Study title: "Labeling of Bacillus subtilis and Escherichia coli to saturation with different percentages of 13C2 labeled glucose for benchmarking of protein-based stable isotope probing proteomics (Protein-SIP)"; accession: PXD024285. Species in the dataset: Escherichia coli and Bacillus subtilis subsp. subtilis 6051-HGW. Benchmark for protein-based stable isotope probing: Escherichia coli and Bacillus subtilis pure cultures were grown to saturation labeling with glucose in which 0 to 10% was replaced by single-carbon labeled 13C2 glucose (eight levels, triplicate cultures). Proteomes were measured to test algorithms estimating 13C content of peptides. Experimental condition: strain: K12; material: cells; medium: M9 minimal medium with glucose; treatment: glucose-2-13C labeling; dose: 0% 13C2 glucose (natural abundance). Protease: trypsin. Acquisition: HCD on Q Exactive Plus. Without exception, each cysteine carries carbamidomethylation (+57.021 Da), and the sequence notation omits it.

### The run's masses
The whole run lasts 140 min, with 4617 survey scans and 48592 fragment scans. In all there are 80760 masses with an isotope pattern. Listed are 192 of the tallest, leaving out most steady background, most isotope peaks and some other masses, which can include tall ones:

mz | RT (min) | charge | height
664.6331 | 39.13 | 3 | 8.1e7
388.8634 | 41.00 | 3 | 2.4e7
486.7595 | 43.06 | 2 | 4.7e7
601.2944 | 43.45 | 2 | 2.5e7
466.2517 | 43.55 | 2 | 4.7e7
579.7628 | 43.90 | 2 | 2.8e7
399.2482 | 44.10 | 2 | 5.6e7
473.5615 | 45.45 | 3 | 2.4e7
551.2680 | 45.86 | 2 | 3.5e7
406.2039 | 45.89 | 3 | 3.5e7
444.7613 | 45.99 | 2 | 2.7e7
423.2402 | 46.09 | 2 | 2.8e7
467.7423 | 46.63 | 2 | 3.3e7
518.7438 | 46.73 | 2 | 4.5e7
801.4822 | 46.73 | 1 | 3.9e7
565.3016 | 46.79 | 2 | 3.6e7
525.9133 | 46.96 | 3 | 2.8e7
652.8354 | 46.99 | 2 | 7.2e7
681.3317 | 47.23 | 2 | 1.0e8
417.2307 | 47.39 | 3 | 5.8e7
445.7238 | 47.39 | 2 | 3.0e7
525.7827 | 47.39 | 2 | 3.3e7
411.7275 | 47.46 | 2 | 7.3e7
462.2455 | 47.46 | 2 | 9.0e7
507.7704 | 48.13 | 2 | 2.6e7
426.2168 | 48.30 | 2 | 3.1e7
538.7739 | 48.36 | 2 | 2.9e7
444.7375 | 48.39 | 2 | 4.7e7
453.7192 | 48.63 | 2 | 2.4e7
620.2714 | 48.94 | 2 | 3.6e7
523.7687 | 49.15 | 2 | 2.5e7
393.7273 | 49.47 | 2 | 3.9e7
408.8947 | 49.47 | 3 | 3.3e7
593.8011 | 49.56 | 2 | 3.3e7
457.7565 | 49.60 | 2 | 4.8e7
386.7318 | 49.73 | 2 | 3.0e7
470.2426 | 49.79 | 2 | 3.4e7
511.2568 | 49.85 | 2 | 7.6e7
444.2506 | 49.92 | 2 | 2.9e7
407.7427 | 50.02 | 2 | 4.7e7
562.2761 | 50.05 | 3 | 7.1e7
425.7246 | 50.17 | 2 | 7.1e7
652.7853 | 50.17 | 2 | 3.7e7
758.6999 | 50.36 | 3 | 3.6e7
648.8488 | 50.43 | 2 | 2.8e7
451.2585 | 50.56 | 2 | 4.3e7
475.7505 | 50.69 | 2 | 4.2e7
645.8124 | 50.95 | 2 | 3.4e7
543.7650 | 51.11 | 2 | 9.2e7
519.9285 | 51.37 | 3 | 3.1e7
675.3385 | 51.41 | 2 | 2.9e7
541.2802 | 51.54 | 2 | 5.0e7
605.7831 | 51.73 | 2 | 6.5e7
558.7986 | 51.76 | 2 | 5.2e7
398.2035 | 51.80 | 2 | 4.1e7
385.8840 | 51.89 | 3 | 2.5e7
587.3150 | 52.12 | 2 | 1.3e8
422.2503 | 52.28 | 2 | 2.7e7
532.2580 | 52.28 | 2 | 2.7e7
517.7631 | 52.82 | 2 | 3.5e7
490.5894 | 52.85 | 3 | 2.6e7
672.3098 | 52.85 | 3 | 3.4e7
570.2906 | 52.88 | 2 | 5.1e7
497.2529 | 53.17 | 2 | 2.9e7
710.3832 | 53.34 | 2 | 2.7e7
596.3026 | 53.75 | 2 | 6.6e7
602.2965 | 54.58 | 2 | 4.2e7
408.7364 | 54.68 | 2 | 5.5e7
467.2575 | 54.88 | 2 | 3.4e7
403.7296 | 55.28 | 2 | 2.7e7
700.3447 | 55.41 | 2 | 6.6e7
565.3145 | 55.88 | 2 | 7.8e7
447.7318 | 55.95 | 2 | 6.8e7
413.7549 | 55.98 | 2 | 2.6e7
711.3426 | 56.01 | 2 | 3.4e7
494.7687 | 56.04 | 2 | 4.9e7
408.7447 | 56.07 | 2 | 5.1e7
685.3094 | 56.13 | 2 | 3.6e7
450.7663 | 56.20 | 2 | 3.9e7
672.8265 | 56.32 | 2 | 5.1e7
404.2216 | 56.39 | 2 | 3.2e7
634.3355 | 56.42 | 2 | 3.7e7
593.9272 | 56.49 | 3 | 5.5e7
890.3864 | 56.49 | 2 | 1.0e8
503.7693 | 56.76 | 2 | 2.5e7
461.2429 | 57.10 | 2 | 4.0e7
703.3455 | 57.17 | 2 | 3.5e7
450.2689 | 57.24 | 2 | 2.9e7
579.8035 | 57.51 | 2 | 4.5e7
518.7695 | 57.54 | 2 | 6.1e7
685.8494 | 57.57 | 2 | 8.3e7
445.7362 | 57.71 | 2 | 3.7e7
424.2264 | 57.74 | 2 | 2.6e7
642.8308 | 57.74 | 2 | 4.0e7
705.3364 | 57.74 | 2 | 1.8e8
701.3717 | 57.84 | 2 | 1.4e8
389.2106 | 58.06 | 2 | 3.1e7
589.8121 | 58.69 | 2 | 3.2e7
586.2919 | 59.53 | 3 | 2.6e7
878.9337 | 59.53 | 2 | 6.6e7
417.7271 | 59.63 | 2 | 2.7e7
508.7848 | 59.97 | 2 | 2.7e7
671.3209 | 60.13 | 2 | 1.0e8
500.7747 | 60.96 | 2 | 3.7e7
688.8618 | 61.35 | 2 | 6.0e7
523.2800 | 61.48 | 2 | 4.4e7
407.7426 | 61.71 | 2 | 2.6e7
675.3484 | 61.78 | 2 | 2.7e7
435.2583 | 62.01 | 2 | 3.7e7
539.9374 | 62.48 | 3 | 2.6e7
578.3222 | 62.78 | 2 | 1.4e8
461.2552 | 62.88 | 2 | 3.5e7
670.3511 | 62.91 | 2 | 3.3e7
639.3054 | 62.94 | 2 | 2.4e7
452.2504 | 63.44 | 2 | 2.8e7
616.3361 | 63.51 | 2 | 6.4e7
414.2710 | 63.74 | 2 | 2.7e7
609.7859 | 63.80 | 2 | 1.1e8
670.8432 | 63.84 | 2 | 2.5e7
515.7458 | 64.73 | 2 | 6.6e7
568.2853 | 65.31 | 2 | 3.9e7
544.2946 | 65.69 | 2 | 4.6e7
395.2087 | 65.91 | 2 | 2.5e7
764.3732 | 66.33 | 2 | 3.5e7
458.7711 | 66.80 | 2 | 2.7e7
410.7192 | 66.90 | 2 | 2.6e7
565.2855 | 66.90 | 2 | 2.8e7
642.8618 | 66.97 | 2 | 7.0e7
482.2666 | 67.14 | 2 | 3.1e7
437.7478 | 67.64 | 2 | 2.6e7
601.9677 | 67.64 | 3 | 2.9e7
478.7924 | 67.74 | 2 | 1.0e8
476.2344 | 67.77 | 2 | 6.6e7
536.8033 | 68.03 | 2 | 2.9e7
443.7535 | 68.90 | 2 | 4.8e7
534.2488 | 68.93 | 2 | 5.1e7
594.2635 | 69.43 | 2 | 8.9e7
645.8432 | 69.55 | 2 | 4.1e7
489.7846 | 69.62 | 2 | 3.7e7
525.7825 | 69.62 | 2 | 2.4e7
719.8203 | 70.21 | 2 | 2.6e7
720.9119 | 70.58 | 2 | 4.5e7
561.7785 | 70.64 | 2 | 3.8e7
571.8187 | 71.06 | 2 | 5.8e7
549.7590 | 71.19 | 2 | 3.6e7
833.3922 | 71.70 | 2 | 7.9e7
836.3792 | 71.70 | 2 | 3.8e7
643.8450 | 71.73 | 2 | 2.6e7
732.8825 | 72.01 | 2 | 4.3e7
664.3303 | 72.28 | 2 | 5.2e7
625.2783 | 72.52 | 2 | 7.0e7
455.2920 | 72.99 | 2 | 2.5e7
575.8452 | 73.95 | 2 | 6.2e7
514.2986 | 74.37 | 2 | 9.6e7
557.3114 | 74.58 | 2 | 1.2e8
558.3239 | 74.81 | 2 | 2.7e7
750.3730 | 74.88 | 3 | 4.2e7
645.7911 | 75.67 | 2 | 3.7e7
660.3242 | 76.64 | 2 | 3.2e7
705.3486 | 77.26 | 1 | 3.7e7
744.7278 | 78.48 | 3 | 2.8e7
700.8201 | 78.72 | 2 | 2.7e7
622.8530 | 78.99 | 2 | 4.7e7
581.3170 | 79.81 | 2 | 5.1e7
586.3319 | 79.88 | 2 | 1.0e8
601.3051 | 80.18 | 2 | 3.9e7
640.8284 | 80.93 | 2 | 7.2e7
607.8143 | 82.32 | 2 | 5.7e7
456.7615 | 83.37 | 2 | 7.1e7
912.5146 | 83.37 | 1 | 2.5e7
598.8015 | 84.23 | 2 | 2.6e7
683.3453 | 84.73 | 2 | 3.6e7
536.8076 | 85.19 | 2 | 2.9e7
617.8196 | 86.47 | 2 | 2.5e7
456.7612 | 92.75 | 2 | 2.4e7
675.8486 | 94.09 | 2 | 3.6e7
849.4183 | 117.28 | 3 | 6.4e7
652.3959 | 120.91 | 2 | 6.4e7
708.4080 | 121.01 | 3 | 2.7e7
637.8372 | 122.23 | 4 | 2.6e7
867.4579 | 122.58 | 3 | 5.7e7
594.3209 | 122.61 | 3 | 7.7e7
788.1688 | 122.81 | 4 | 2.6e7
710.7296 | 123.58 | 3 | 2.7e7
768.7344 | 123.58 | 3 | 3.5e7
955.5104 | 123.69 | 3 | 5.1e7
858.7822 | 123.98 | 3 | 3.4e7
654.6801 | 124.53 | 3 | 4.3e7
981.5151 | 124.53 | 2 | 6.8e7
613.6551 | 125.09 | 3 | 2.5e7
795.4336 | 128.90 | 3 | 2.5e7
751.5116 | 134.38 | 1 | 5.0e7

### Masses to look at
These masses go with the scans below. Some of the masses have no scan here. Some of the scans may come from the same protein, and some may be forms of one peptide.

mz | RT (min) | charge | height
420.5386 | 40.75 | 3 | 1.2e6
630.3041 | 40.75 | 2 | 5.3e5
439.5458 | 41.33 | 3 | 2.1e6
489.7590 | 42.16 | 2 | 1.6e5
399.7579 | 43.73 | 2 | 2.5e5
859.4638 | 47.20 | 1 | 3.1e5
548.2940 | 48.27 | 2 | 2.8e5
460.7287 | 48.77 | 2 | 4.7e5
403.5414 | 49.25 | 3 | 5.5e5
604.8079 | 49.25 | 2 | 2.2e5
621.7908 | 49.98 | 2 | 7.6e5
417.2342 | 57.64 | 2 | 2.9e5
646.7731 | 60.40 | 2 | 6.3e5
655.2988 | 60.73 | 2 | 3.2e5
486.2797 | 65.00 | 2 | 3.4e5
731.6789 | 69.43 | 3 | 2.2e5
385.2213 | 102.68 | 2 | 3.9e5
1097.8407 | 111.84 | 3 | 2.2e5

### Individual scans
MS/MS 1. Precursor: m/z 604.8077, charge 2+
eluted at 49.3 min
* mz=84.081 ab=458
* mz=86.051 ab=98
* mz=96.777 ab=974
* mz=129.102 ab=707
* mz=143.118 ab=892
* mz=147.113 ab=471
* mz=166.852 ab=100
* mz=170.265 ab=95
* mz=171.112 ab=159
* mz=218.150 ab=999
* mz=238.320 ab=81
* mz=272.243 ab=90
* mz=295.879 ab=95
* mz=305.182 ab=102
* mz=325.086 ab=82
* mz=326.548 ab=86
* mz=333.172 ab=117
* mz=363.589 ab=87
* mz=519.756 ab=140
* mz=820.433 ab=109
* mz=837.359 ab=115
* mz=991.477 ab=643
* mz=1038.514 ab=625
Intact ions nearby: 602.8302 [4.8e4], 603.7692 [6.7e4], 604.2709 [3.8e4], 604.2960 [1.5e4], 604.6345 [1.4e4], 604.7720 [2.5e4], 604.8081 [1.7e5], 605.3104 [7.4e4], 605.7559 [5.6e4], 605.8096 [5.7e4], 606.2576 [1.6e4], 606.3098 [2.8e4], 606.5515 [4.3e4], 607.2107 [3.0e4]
What it could be:
1. AVSMARPYN(deam)AK | secure
Peak identities: 84.08 -> imm(K-NH3), 129.10 -> y1-H2O, 143.12 -> a2, 147.11 -> y1, 171.11 -> b2, 218.15 -> y2, 333.17 -> y3, 519.76 -> y9++, 820.43 -> y7, 991.48 -> b9, 1038.51 -> y9

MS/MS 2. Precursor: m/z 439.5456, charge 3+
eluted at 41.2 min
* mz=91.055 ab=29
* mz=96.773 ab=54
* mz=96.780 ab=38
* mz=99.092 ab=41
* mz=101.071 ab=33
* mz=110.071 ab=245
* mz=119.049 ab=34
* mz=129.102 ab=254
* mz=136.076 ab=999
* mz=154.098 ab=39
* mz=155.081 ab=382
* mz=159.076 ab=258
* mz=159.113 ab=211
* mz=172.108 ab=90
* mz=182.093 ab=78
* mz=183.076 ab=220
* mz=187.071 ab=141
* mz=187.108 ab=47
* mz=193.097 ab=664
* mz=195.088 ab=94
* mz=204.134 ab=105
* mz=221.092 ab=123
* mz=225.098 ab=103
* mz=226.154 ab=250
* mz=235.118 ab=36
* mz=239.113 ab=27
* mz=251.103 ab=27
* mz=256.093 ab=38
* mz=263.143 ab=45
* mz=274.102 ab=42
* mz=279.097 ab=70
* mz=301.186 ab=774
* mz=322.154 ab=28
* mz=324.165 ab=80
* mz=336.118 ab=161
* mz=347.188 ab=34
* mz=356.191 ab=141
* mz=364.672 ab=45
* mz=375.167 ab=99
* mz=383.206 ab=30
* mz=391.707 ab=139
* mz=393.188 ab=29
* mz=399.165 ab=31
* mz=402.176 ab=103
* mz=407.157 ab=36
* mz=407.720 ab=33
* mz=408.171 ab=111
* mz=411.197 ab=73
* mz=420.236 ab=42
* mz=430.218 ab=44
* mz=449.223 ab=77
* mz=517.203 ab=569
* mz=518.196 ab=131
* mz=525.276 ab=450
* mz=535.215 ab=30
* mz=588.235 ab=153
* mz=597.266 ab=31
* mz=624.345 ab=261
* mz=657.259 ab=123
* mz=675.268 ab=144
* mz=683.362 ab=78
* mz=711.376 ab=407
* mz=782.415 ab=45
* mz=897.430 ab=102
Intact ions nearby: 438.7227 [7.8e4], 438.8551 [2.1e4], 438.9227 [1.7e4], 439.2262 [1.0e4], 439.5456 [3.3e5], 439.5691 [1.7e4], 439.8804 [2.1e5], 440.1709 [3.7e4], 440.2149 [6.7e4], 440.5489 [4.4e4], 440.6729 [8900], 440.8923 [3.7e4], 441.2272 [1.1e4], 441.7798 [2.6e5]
What it could be: not identified

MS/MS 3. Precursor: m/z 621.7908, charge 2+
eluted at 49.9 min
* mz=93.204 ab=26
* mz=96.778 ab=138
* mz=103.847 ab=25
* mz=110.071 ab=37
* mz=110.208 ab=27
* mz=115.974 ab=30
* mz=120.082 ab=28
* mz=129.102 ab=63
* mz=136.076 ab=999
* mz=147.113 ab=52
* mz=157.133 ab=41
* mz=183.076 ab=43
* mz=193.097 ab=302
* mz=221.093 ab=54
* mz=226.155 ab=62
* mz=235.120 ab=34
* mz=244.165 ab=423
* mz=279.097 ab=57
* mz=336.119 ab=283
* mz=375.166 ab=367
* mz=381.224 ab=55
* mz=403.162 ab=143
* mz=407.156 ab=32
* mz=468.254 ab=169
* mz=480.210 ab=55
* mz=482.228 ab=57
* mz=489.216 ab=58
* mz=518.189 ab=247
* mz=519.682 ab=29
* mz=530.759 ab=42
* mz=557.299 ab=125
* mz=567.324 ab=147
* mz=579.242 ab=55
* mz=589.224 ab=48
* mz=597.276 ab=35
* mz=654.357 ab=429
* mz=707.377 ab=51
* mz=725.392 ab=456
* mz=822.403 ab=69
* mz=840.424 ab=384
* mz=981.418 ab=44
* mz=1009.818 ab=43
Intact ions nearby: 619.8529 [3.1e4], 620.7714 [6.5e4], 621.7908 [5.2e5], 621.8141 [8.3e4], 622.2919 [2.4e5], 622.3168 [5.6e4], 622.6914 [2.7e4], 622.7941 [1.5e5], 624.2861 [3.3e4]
What it could be:
1. (pyro)-QAGYDASVSHPK | secure
Peak identities: 110.07 -> imm(H), 129.10 -> y1-H2O, 136.08 -> imm(Y), 147.11 -> y1, 183.08 -> b2, 193.10 -> int GY-CO, 221.09 -> int GY, 226.16 -> y2-H2O, 235.12 -> int HP, 244.17 -> y2, 279.10 -> int YD, 336.12 -> int GYD, 375.17 -> a4, 381.22 -> y3, 403.16 -> b4, 407.16 -> int AGYD, 468.25 -> y4, 518.19 -> b5, 530.76 -> y10++, 567.32 -> y5, 589.22 -> b6, 654.36 -> y6, 707.38 -> y7-H2O, 725.39 -> y7, 822.40 -> y8-H2O, 840.42 -> y8

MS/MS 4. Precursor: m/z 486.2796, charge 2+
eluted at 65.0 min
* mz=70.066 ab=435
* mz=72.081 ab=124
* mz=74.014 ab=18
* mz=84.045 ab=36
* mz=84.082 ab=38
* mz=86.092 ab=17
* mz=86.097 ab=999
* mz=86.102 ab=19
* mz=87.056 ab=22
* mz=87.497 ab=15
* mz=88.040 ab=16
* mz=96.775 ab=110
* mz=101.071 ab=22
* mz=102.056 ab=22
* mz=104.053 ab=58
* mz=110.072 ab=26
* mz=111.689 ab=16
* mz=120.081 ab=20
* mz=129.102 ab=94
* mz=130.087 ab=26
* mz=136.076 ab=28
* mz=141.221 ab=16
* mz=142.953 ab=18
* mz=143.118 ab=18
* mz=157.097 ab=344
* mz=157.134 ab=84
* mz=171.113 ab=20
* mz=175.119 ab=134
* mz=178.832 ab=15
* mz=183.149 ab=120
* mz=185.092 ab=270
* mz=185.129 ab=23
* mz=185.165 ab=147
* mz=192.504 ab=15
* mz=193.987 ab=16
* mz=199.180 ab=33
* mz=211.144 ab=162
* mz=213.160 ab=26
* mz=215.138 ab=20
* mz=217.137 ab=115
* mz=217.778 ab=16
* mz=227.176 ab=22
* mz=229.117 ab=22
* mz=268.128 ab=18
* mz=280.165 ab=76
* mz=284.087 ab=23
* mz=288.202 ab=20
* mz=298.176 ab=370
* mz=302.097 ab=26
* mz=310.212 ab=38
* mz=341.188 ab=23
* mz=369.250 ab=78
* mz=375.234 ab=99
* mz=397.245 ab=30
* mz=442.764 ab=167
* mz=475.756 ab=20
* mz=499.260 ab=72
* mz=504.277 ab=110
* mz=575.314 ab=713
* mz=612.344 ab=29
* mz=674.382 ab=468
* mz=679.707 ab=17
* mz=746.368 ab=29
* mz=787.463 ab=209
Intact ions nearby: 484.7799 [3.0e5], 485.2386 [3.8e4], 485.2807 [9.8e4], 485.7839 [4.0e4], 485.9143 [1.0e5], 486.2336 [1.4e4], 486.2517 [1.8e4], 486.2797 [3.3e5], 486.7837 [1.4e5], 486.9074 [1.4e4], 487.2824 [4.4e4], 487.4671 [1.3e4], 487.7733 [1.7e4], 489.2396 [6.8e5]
What it could be:
1. SPLVAESIR | secure
Peak identities: 70.07 -> imm(P), 72.08 -> imm(V), 84.05 -> imm(E-H2O), 86.10 -> imm(L/I), 102.06 -> imm(E), 143.12 -> int VA-CO, 157.10 -> a2, 171.11 -> int VA, 175.12 -> y1, 183.15 -> int PL-CO, 185.09 -> b2, 185.17 -> int LV-CO, 211.14 -> int PL, 213.16 -> int LV, 280.17 -> b3-H2O, 288.20 -> y2, 298.18 -> b3, 310.21 -> int PLV, 369.25 -> a4, 375.23 -> y3, 397.25 -> b4, 442.76 -> y8++, 504.28 -> y4, 575.31 -> y5, 674.38 -> y6, 787.46 -> y7

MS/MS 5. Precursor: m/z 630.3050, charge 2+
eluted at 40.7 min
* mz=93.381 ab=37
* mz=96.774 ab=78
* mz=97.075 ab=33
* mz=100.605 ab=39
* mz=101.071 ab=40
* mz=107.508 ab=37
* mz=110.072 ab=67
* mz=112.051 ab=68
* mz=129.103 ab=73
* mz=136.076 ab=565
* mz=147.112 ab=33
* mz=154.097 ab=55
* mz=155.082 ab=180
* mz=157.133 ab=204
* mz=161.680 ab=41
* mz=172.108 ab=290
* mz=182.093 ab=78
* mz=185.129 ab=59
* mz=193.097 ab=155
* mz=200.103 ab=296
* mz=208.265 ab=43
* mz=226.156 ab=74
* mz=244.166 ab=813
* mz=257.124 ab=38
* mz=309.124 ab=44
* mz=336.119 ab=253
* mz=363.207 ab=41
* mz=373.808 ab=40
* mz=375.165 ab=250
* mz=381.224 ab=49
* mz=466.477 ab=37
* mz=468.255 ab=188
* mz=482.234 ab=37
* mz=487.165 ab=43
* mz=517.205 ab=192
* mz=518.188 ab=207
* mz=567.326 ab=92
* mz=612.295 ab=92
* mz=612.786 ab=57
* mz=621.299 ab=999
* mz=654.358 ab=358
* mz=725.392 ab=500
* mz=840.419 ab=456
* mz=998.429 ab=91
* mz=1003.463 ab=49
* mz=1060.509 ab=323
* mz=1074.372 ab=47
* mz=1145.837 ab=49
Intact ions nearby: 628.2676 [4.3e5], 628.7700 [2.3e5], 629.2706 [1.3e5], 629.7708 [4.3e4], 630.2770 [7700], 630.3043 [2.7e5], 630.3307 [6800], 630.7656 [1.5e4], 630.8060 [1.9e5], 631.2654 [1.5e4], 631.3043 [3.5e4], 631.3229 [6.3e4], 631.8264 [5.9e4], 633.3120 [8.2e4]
Compared with scan 3, the neutral mass is about 17.03 Da heavier. Shared peaks include that scan's y1, y2, y3, y4, y5, y6, y7 and y8. Shifted by that mass: that scan's b2 to 200.10.
What it could be:
1. QAGYDASVSHPK | secure
Peak identities: 101.07 -> a1, 110.07 -> imm(H), 129.10 -> y1-H2O, 136.08 -> imm(Y), 147.11 -> y1, 172.11 -> a2, 182.09 -> b2-H2O, 200.10 -> b2, 226.16 -> y2-H2O, 244.17 -> y2, 257.12 -> b3, 336.12 -> int GYD, 381.22 -> y3, 468.26 -> y4, 517.21 -> b5-H2O, 518.19 -> b5-NH3, 567.33 -> y5, 621.30 -> prec-H2O++, 654.36 -> y6, 725.39 -> y7, 840.42 -> y8, 998.43 -> b10-H2O, 1060.51 -> y10

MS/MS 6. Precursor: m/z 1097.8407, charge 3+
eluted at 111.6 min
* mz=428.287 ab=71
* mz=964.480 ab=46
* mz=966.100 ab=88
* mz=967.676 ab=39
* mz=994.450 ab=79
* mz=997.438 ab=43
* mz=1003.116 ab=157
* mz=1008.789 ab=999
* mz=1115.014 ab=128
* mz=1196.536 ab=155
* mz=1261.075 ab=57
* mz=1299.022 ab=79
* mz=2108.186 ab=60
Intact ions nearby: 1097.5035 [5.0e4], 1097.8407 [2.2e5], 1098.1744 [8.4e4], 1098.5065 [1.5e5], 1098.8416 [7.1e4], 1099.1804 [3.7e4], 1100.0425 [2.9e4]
What it could be: unidentified

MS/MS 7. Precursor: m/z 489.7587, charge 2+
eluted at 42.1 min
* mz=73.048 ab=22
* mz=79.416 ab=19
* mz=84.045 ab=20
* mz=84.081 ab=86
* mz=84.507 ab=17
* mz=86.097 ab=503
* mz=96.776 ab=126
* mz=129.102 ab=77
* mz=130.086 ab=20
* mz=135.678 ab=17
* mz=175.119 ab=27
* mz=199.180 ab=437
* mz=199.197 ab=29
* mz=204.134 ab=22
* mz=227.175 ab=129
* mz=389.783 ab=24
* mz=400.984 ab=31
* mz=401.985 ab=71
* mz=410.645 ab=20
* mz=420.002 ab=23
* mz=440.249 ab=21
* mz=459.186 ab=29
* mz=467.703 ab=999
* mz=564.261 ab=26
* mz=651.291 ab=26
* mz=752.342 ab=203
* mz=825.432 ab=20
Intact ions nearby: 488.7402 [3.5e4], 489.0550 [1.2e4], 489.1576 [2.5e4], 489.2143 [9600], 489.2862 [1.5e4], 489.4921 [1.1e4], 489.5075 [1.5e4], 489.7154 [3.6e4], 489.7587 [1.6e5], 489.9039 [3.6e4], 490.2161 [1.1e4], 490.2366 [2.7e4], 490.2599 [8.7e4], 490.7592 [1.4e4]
What it could be:
1. LITSSSADGK | probable
Peak identities: 84.08 -> imm(K-NH3), 86.10 -> imm(L/I), 129.10 -> y1-H2O, 130.09 -> y1-NH3, 199.18 -> a2, 204.13 -> y2, 227.18 -> b2, 564.26 -> y6, 651.29 -> y7, 752.34 -> y8

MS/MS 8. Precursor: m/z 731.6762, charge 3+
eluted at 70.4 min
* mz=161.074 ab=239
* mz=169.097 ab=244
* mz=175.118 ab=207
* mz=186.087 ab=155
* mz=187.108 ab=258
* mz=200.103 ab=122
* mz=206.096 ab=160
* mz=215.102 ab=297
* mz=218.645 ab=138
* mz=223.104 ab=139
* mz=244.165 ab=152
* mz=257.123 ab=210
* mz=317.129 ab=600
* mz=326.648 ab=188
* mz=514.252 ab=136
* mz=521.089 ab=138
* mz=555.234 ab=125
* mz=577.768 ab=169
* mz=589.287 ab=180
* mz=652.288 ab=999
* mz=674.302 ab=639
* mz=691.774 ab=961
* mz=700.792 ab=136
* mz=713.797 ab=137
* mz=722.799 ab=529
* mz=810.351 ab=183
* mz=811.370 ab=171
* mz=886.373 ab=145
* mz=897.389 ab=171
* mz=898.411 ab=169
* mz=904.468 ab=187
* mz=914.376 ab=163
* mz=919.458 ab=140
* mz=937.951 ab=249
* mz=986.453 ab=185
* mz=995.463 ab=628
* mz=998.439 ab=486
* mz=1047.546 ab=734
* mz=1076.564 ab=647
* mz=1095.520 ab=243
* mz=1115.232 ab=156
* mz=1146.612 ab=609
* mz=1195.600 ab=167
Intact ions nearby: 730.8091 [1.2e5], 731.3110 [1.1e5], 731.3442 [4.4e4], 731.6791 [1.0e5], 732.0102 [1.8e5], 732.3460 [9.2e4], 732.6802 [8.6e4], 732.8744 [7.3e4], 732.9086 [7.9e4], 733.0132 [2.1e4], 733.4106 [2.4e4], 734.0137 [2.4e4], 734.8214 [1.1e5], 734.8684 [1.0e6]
What it could be: unidentified

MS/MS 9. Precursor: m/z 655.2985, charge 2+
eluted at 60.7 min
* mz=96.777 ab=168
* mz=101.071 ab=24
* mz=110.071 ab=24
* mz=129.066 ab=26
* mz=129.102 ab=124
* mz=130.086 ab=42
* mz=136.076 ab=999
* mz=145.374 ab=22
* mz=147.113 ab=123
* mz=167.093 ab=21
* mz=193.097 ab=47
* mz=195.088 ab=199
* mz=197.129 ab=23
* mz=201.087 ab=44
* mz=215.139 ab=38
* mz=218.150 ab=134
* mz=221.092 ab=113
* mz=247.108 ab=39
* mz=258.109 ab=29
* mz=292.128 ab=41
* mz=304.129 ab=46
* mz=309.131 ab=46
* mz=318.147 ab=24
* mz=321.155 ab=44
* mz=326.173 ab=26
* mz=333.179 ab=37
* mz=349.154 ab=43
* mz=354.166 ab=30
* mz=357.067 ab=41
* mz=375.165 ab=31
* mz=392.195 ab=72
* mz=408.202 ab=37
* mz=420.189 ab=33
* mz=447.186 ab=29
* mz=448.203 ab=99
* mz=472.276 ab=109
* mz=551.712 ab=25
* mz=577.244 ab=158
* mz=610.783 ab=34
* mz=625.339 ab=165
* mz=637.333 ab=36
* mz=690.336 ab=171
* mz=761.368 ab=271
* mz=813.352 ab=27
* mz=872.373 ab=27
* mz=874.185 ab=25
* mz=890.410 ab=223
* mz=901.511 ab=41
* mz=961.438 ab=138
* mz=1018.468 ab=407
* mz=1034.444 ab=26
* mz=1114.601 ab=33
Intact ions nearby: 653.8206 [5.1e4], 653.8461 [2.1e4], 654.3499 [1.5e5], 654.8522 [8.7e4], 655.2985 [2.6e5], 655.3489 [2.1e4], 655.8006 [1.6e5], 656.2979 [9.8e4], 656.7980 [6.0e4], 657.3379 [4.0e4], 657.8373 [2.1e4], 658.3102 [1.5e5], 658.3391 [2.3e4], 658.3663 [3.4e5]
What it could be:
1. AGYGAEAIEDDAK | secure
Peak identities: 101.07 -> a2, 129.07 -> b2, 129.10 -> y1-H2O, 130.09 -> y1-NH3, 136.08 -> imm(Y), 147.11 -> y1, 193.10 -> int GY-CO, 201.09 -> int AE, 218.15 -> y2, 221.09 -> int GY, 258.11 -> int GAE, 292.13 -> b3, 321.16 -> a4, 333.18 -> y3, 349.15 -> b4, 392.20 -> a5, 420.19 -> b5, 448.20 -> y4, 577.24 -> y5, 610.78 -> y12-H2O++, 690.34 -> y6, 761.37 -> y7, 890.41 -> y8, 961.44 -> y9, 1018.47 -> y10

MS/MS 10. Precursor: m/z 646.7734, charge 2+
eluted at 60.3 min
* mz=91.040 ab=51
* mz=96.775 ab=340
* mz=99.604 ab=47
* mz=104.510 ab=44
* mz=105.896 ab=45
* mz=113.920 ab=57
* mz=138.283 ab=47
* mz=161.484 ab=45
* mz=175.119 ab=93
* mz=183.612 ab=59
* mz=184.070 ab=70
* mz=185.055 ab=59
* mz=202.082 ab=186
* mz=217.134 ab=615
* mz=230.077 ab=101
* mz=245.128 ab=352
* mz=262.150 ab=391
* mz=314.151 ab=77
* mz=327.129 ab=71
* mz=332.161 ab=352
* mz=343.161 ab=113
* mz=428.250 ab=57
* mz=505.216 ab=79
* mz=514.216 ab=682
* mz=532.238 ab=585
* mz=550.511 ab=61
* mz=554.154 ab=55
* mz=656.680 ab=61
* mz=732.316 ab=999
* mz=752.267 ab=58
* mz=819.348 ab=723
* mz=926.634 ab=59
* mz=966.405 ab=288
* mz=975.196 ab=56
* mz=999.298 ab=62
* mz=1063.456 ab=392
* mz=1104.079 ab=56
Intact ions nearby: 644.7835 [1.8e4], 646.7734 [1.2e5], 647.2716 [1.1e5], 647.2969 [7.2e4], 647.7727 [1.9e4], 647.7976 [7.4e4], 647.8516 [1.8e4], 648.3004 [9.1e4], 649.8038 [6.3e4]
What it could be:
1. NDPFSPEEDSR | secure
Peak identities: 175.12 -> y1, 202.08 -> a2, 217.13 -> int PF-CO, 230.08 -> b2, 245.13 -> int PF, 262.15 -> y2, 314.15 -> int PFS-H2O, 327.13 -> b3, 332.16 -> int PFS, 532.24 -> y9++, 732.32 -> y6, 819.35 -> y7

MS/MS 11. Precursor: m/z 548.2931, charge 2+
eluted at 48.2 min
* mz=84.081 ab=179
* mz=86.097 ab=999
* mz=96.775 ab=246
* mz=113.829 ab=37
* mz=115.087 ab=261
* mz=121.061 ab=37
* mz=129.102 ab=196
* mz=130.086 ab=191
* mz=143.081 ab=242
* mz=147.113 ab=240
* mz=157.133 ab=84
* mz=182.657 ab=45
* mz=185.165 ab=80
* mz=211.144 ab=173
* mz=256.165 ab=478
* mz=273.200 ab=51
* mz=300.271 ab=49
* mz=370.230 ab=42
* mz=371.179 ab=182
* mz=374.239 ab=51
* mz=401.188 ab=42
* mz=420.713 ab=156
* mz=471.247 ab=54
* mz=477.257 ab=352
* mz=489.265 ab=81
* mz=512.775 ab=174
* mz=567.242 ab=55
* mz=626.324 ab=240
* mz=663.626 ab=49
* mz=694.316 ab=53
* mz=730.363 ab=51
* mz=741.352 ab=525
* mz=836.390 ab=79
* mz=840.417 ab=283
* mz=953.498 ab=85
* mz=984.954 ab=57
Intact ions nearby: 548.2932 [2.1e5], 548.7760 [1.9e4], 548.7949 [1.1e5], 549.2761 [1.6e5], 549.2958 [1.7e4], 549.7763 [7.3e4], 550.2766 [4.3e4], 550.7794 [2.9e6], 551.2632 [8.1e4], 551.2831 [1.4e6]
What it could be:
1. AALVDHDNIK | secure
Peak identities: 84.08 -> imm(K-NH3), 86.10 -> imm(L/I), 115.09 -> a2, 129.10 -> y1-H2O, 130.09 -> y1-NH3, 143.08 -> b2, 147.11 -> y1, 256.17 -> b3, 371.18 -> y6++, 374.24 -> y3, 420.71 -> y7++, 477.26 -> y8++, 489.27 -> y4, 512.78 -> y9++, 626.32 -> y5, 741.35 -> y6, 836.39 -> b8, 840.42 -> y7, 953.50 -> y8

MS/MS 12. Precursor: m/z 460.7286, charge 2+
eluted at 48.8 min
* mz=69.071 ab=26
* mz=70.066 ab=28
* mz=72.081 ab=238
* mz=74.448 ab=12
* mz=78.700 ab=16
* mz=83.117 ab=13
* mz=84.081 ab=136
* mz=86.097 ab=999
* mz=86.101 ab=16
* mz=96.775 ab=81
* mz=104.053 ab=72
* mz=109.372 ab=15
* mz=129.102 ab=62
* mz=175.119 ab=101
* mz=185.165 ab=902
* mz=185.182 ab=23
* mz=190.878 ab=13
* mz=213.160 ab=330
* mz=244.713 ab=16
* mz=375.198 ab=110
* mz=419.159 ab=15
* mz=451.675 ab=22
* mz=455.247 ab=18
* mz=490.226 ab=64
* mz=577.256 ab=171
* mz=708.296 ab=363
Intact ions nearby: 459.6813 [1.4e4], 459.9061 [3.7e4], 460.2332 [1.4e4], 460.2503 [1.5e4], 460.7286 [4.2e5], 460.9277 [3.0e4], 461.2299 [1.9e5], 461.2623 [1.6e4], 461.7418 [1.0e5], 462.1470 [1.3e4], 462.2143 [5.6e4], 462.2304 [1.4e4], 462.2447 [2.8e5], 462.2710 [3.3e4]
What it could be:
1. IVMSDAER | secure
Peak identities: 72.08 -> imm(V), 86.10 -> imm(L/I), 104.05 -> imm(M), 175.12 -> y1, 185.17 -> a2, 213.16 -> b2, 375.20 -> y3, 490.23 -> y4, 577.26 -> y5, 708.30 -> y6

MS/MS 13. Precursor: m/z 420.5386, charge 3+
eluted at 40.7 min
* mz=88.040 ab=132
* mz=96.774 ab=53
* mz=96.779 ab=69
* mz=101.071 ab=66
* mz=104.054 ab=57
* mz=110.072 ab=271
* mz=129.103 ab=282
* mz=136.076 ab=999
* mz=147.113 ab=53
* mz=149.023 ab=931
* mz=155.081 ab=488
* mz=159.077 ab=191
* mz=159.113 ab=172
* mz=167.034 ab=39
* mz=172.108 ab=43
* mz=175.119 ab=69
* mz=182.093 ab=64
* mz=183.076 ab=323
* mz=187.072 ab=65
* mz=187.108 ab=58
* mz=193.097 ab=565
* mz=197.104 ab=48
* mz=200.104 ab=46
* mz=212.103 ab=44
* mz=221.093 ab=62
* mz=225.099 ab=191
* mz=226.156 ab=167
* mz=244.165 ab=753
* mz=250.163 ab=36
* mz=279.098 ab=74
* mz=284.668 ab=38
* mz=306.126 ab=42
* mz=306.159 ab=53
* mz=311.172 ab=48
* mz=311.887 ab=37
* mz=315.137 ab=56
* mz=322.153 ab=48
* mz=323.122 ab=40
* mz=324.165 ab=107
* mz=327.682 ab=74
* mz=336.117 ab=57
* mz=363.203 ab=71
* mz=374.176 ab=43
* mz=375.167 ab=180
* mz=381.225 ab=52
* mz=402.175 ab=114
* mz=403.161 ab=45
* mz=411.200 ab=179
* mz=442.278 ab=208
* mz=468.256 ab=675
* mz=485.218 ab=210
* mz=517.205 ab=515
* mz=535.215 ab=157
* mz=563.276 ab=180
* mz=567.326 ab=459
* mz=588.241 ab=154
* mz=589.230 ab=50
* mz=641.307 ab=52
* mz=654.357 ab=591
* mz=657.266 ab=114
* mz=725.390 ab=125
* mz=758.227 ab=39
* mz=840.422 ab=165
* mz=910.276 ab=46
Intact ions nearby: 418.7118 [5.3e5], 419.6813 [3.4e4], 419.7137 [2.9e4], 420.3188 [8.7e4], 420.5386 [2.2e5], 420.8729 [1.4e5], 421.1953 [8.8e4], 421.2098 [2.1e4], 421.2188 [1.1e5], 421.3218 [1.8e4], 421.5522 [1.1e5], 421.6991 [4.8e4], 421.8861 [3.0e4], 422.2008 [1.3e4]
The same neutral mass as scan 5, in a different charge state and at about the same time. The peaks in common include scan 5's y1, y2, y3, y4, y5, y6, y7 and y8.
What it could be:
1. QAGYDASVSHPK | secure
Peak identities: 88.04 -> imm(D), 101.07 -> a1, 110.07 -> imm(H), 129.10 -> y1-H2O, 136.08 -> imm(Y), 147.11 -> y1, 159.08 -> int AS, 159.11 -> int SV-CO, 172.11 -> a2, 182.09 -> b2-H2O, 183.08 -> b2-NH3, 187.07 -> int DA, 187.11 -> int SV, 193.10 -> int GY-CO, 197.10 -> int SH-CO, 200.10 -> b2, 221.09 -> int GY, 225.10 -> int SH, 226.16 -> y2-H2O, 244.17 -> y2, 279.10 -> int YD, 306.16 -> int VSH-H2O, 322.15 -> int SHP, 324.17 -> int VSH, 327.68 -> y6++, 336.12 -> int GYD, 363.20 -> y7++, 381.23 -> y3, 402.18 -> b4-H2O, 403.16 -> b4-NH3, 411.20 -> int SVSH, 468.26 -> y4, 517.21 -> b5-H2O, 535.22 -> b5, 567.33 -> y5, 588.24 -> b6-H2O, 589.23 -> b6-NH3, 654.36 -> y6, 725.39 -> y7, 840.42 -> y8

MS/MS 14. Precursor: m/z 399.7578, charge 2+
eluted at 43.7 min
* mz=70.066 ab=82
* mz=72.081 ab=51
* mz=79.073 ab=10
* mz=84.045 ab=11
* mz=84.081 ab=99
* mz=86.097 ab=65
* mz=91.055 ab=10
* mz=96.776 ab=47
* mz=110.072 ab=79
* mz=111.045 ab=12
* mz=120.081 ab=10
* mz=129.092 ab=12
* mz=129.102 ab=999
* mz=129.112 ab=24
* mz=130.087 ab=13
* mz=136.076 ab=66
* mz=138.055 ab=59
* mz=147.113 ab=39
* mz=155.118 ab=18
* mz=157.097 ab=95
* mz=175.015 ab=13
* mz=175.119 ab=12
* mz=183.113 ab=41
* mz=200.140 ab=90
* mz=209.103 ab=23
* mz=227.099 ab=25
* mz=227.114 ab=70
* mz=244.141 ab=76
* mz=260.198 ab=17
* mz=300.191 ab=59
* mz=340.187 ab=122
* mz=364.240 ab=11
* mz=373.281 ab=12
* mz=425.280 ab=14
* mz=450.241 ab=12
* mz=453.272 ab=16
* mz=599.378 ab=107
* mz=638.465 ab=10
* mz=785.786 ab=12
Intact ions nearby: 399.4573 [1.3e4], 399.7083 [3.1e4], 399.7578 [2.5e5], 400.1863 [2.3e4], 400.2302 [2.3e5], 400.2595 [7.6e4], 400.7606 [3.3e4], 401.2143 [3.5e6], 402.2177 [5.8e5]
What it could be:
1. AKPEIIK | secure
Peak identities: 70.07 -> imm(P), 84.05 -> imm(E-H2O), 84.08 -> imm(K-NH3), 86.10 -> imm(L/I), 129.10 -> y1-H2O, 130.09 -> y1-NH3, 147.11 -> y1, 183.11 -> b2-NH3, 200.14 -> b2, 260.20 -> y2, 300.19 -> y5++, 340.19 -> int PEI, 364.24 -> y6++, 373.28 -> y3, 453.27 -> int PEII, 599.38 -> y5

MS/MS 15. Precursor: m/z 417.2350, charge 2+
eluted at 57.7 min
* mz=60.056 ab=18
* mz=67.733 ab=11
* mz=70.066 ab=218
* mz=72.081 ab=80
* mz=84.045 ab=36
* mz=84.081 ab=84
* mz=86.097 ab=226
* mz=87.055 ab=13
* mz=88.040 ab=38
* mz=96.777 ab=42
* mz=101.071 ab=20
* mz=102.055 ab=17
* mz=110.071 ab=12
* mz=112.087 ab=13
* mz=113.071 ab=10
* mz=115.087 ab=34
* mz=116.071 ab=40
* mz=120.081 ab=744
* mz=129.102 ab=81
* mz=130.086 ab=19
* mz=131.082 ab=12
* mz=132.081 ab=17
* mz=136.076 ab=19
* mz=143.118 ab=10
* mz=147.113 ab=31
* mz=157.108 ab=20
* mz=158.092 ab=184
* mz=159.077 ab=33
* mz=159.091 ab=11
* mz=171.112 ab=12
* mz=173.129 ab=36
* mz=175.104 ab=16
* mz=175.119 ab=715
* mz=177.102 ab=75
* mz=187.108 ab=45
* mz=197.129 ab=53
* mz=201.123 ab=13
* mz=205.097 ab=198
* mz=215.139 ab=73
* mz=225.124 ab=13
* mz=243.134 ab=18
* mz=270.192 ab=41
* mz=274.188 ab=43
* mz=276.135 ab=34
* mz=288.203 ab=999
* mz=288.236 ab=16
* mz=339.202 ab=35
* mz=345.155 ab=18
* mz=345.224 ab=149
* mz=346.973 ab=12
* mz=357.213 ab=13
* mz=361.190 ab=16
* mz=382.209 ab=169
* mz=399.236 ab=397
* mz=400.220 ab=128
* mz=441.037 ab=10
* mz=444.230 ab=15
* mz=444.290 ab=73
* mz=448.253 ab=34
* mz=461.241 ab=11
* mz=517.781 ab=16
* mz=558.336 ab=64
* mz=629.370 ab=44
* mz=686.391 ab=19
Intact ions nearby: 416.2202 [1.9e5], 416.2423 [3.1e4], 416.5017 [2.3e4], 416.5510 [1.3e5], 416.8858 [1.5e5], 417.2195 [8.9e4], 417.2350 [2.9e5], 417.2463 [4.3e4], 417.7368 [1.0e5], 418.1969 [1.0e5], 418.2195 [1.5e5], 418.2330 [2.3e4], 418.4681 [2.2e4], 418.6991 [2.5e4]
What it could be:
1. FGANVAVR | secure
Peak identities: 72.08 -> imm(V), 87.06 -> imm(N), 112.09 -> imm(R-NH3), 120.08 -> imm(F), 143.12 -> int VA-CO, 157.11 -> y1-H2O, 158.09 -> y1-NH3, 171.11 -> int VA, 175.12 -> y1, 177.10 -> a2, 205.10 -> b2, 274.19 -> y2, 276.14 -> b3, 345.22 -> y3, 444.29 -> y4, 558.34 -> y5, 629.37 -> y6, 686.39 -> y7

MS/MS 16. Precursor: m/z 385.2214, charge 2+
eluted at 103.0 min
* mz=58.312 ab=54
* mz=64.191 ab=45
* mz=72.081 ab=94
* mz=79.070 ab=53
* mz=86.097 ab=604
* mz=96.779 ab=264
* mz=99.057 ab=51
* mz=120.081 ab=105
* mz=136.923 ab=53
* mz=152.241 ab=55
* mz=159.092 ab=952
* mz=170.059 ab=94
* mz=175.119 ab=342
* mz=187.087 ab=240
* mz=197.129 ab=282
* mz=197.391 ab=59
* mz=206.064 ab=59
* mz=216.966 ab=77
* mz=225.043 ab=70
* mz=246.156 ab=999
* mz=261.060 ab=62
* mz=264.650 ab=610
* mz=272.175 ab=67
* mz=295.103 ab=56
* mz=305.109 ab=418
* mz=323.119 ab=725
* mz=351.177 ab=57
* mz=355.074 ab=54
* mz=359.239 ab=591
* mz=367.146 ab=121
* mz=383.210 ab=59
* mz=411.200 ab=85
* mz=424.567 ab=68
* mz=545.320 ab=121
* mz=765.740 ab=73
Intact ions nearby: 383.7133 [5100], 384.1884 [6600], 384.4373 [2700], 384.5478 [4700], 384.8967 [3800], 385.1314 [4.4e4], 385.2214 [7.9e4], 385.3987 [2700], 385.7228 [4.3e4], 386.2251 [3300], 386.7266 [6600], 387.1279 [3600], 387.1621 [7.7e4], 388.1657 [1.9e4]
What it could be: unidentified

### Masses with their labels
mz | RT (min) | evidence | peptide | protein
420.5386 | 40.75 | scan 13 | QAGYDASVSHPK | copA
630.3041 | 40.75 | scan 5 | QAGYDASVSHPK | copA
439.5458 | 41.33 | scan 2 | unknown | -
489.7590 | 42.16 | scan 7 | LITSSSADGK | frsA
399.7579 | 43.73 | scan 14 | AKPEIIK | ffh
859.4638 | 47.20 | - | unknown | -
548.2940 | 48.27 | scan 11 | AALVDHDNIK | osmY
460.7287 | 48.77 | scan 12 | IVMSDAER | frsA
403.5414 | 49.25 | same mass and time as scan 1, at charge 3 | AVSMARPYN(deam)AK | uspA
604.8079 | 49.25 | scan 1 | AVSMARPYN(deam)AK | uspA
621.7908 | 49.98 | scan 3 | (pyro)-QAGYDASVSHPK | copA
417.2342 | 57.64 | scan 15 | FGANVAVR | frsA
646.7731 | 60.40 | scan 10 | NDPFSPEEDSR | frsA
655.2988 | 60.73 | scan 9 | AGYGAEAIEDDAK | copA
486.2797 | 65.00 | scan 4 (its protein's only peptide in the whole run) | SPLVAESIR | nudJ (rests on one peptide)
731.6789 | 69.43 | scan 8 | unknown | -
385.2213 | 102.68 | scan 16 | unknown | -
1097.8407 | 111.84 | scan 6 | unknown | -

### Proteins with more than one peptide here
- Scans 3, 5, 9 and 13: 2 peptides of Copper-exporting P-type ATPase (copA, Q8XD24). These scans cover residues 58-69 and 157-169 of its 834 residues.
- Scans 7, 10, 12 and 15: 4 peptides of Esterase FrsA (frsA, P04335). These scans cover residues 73-80, 274-281 and 365-385 of its 414 residues.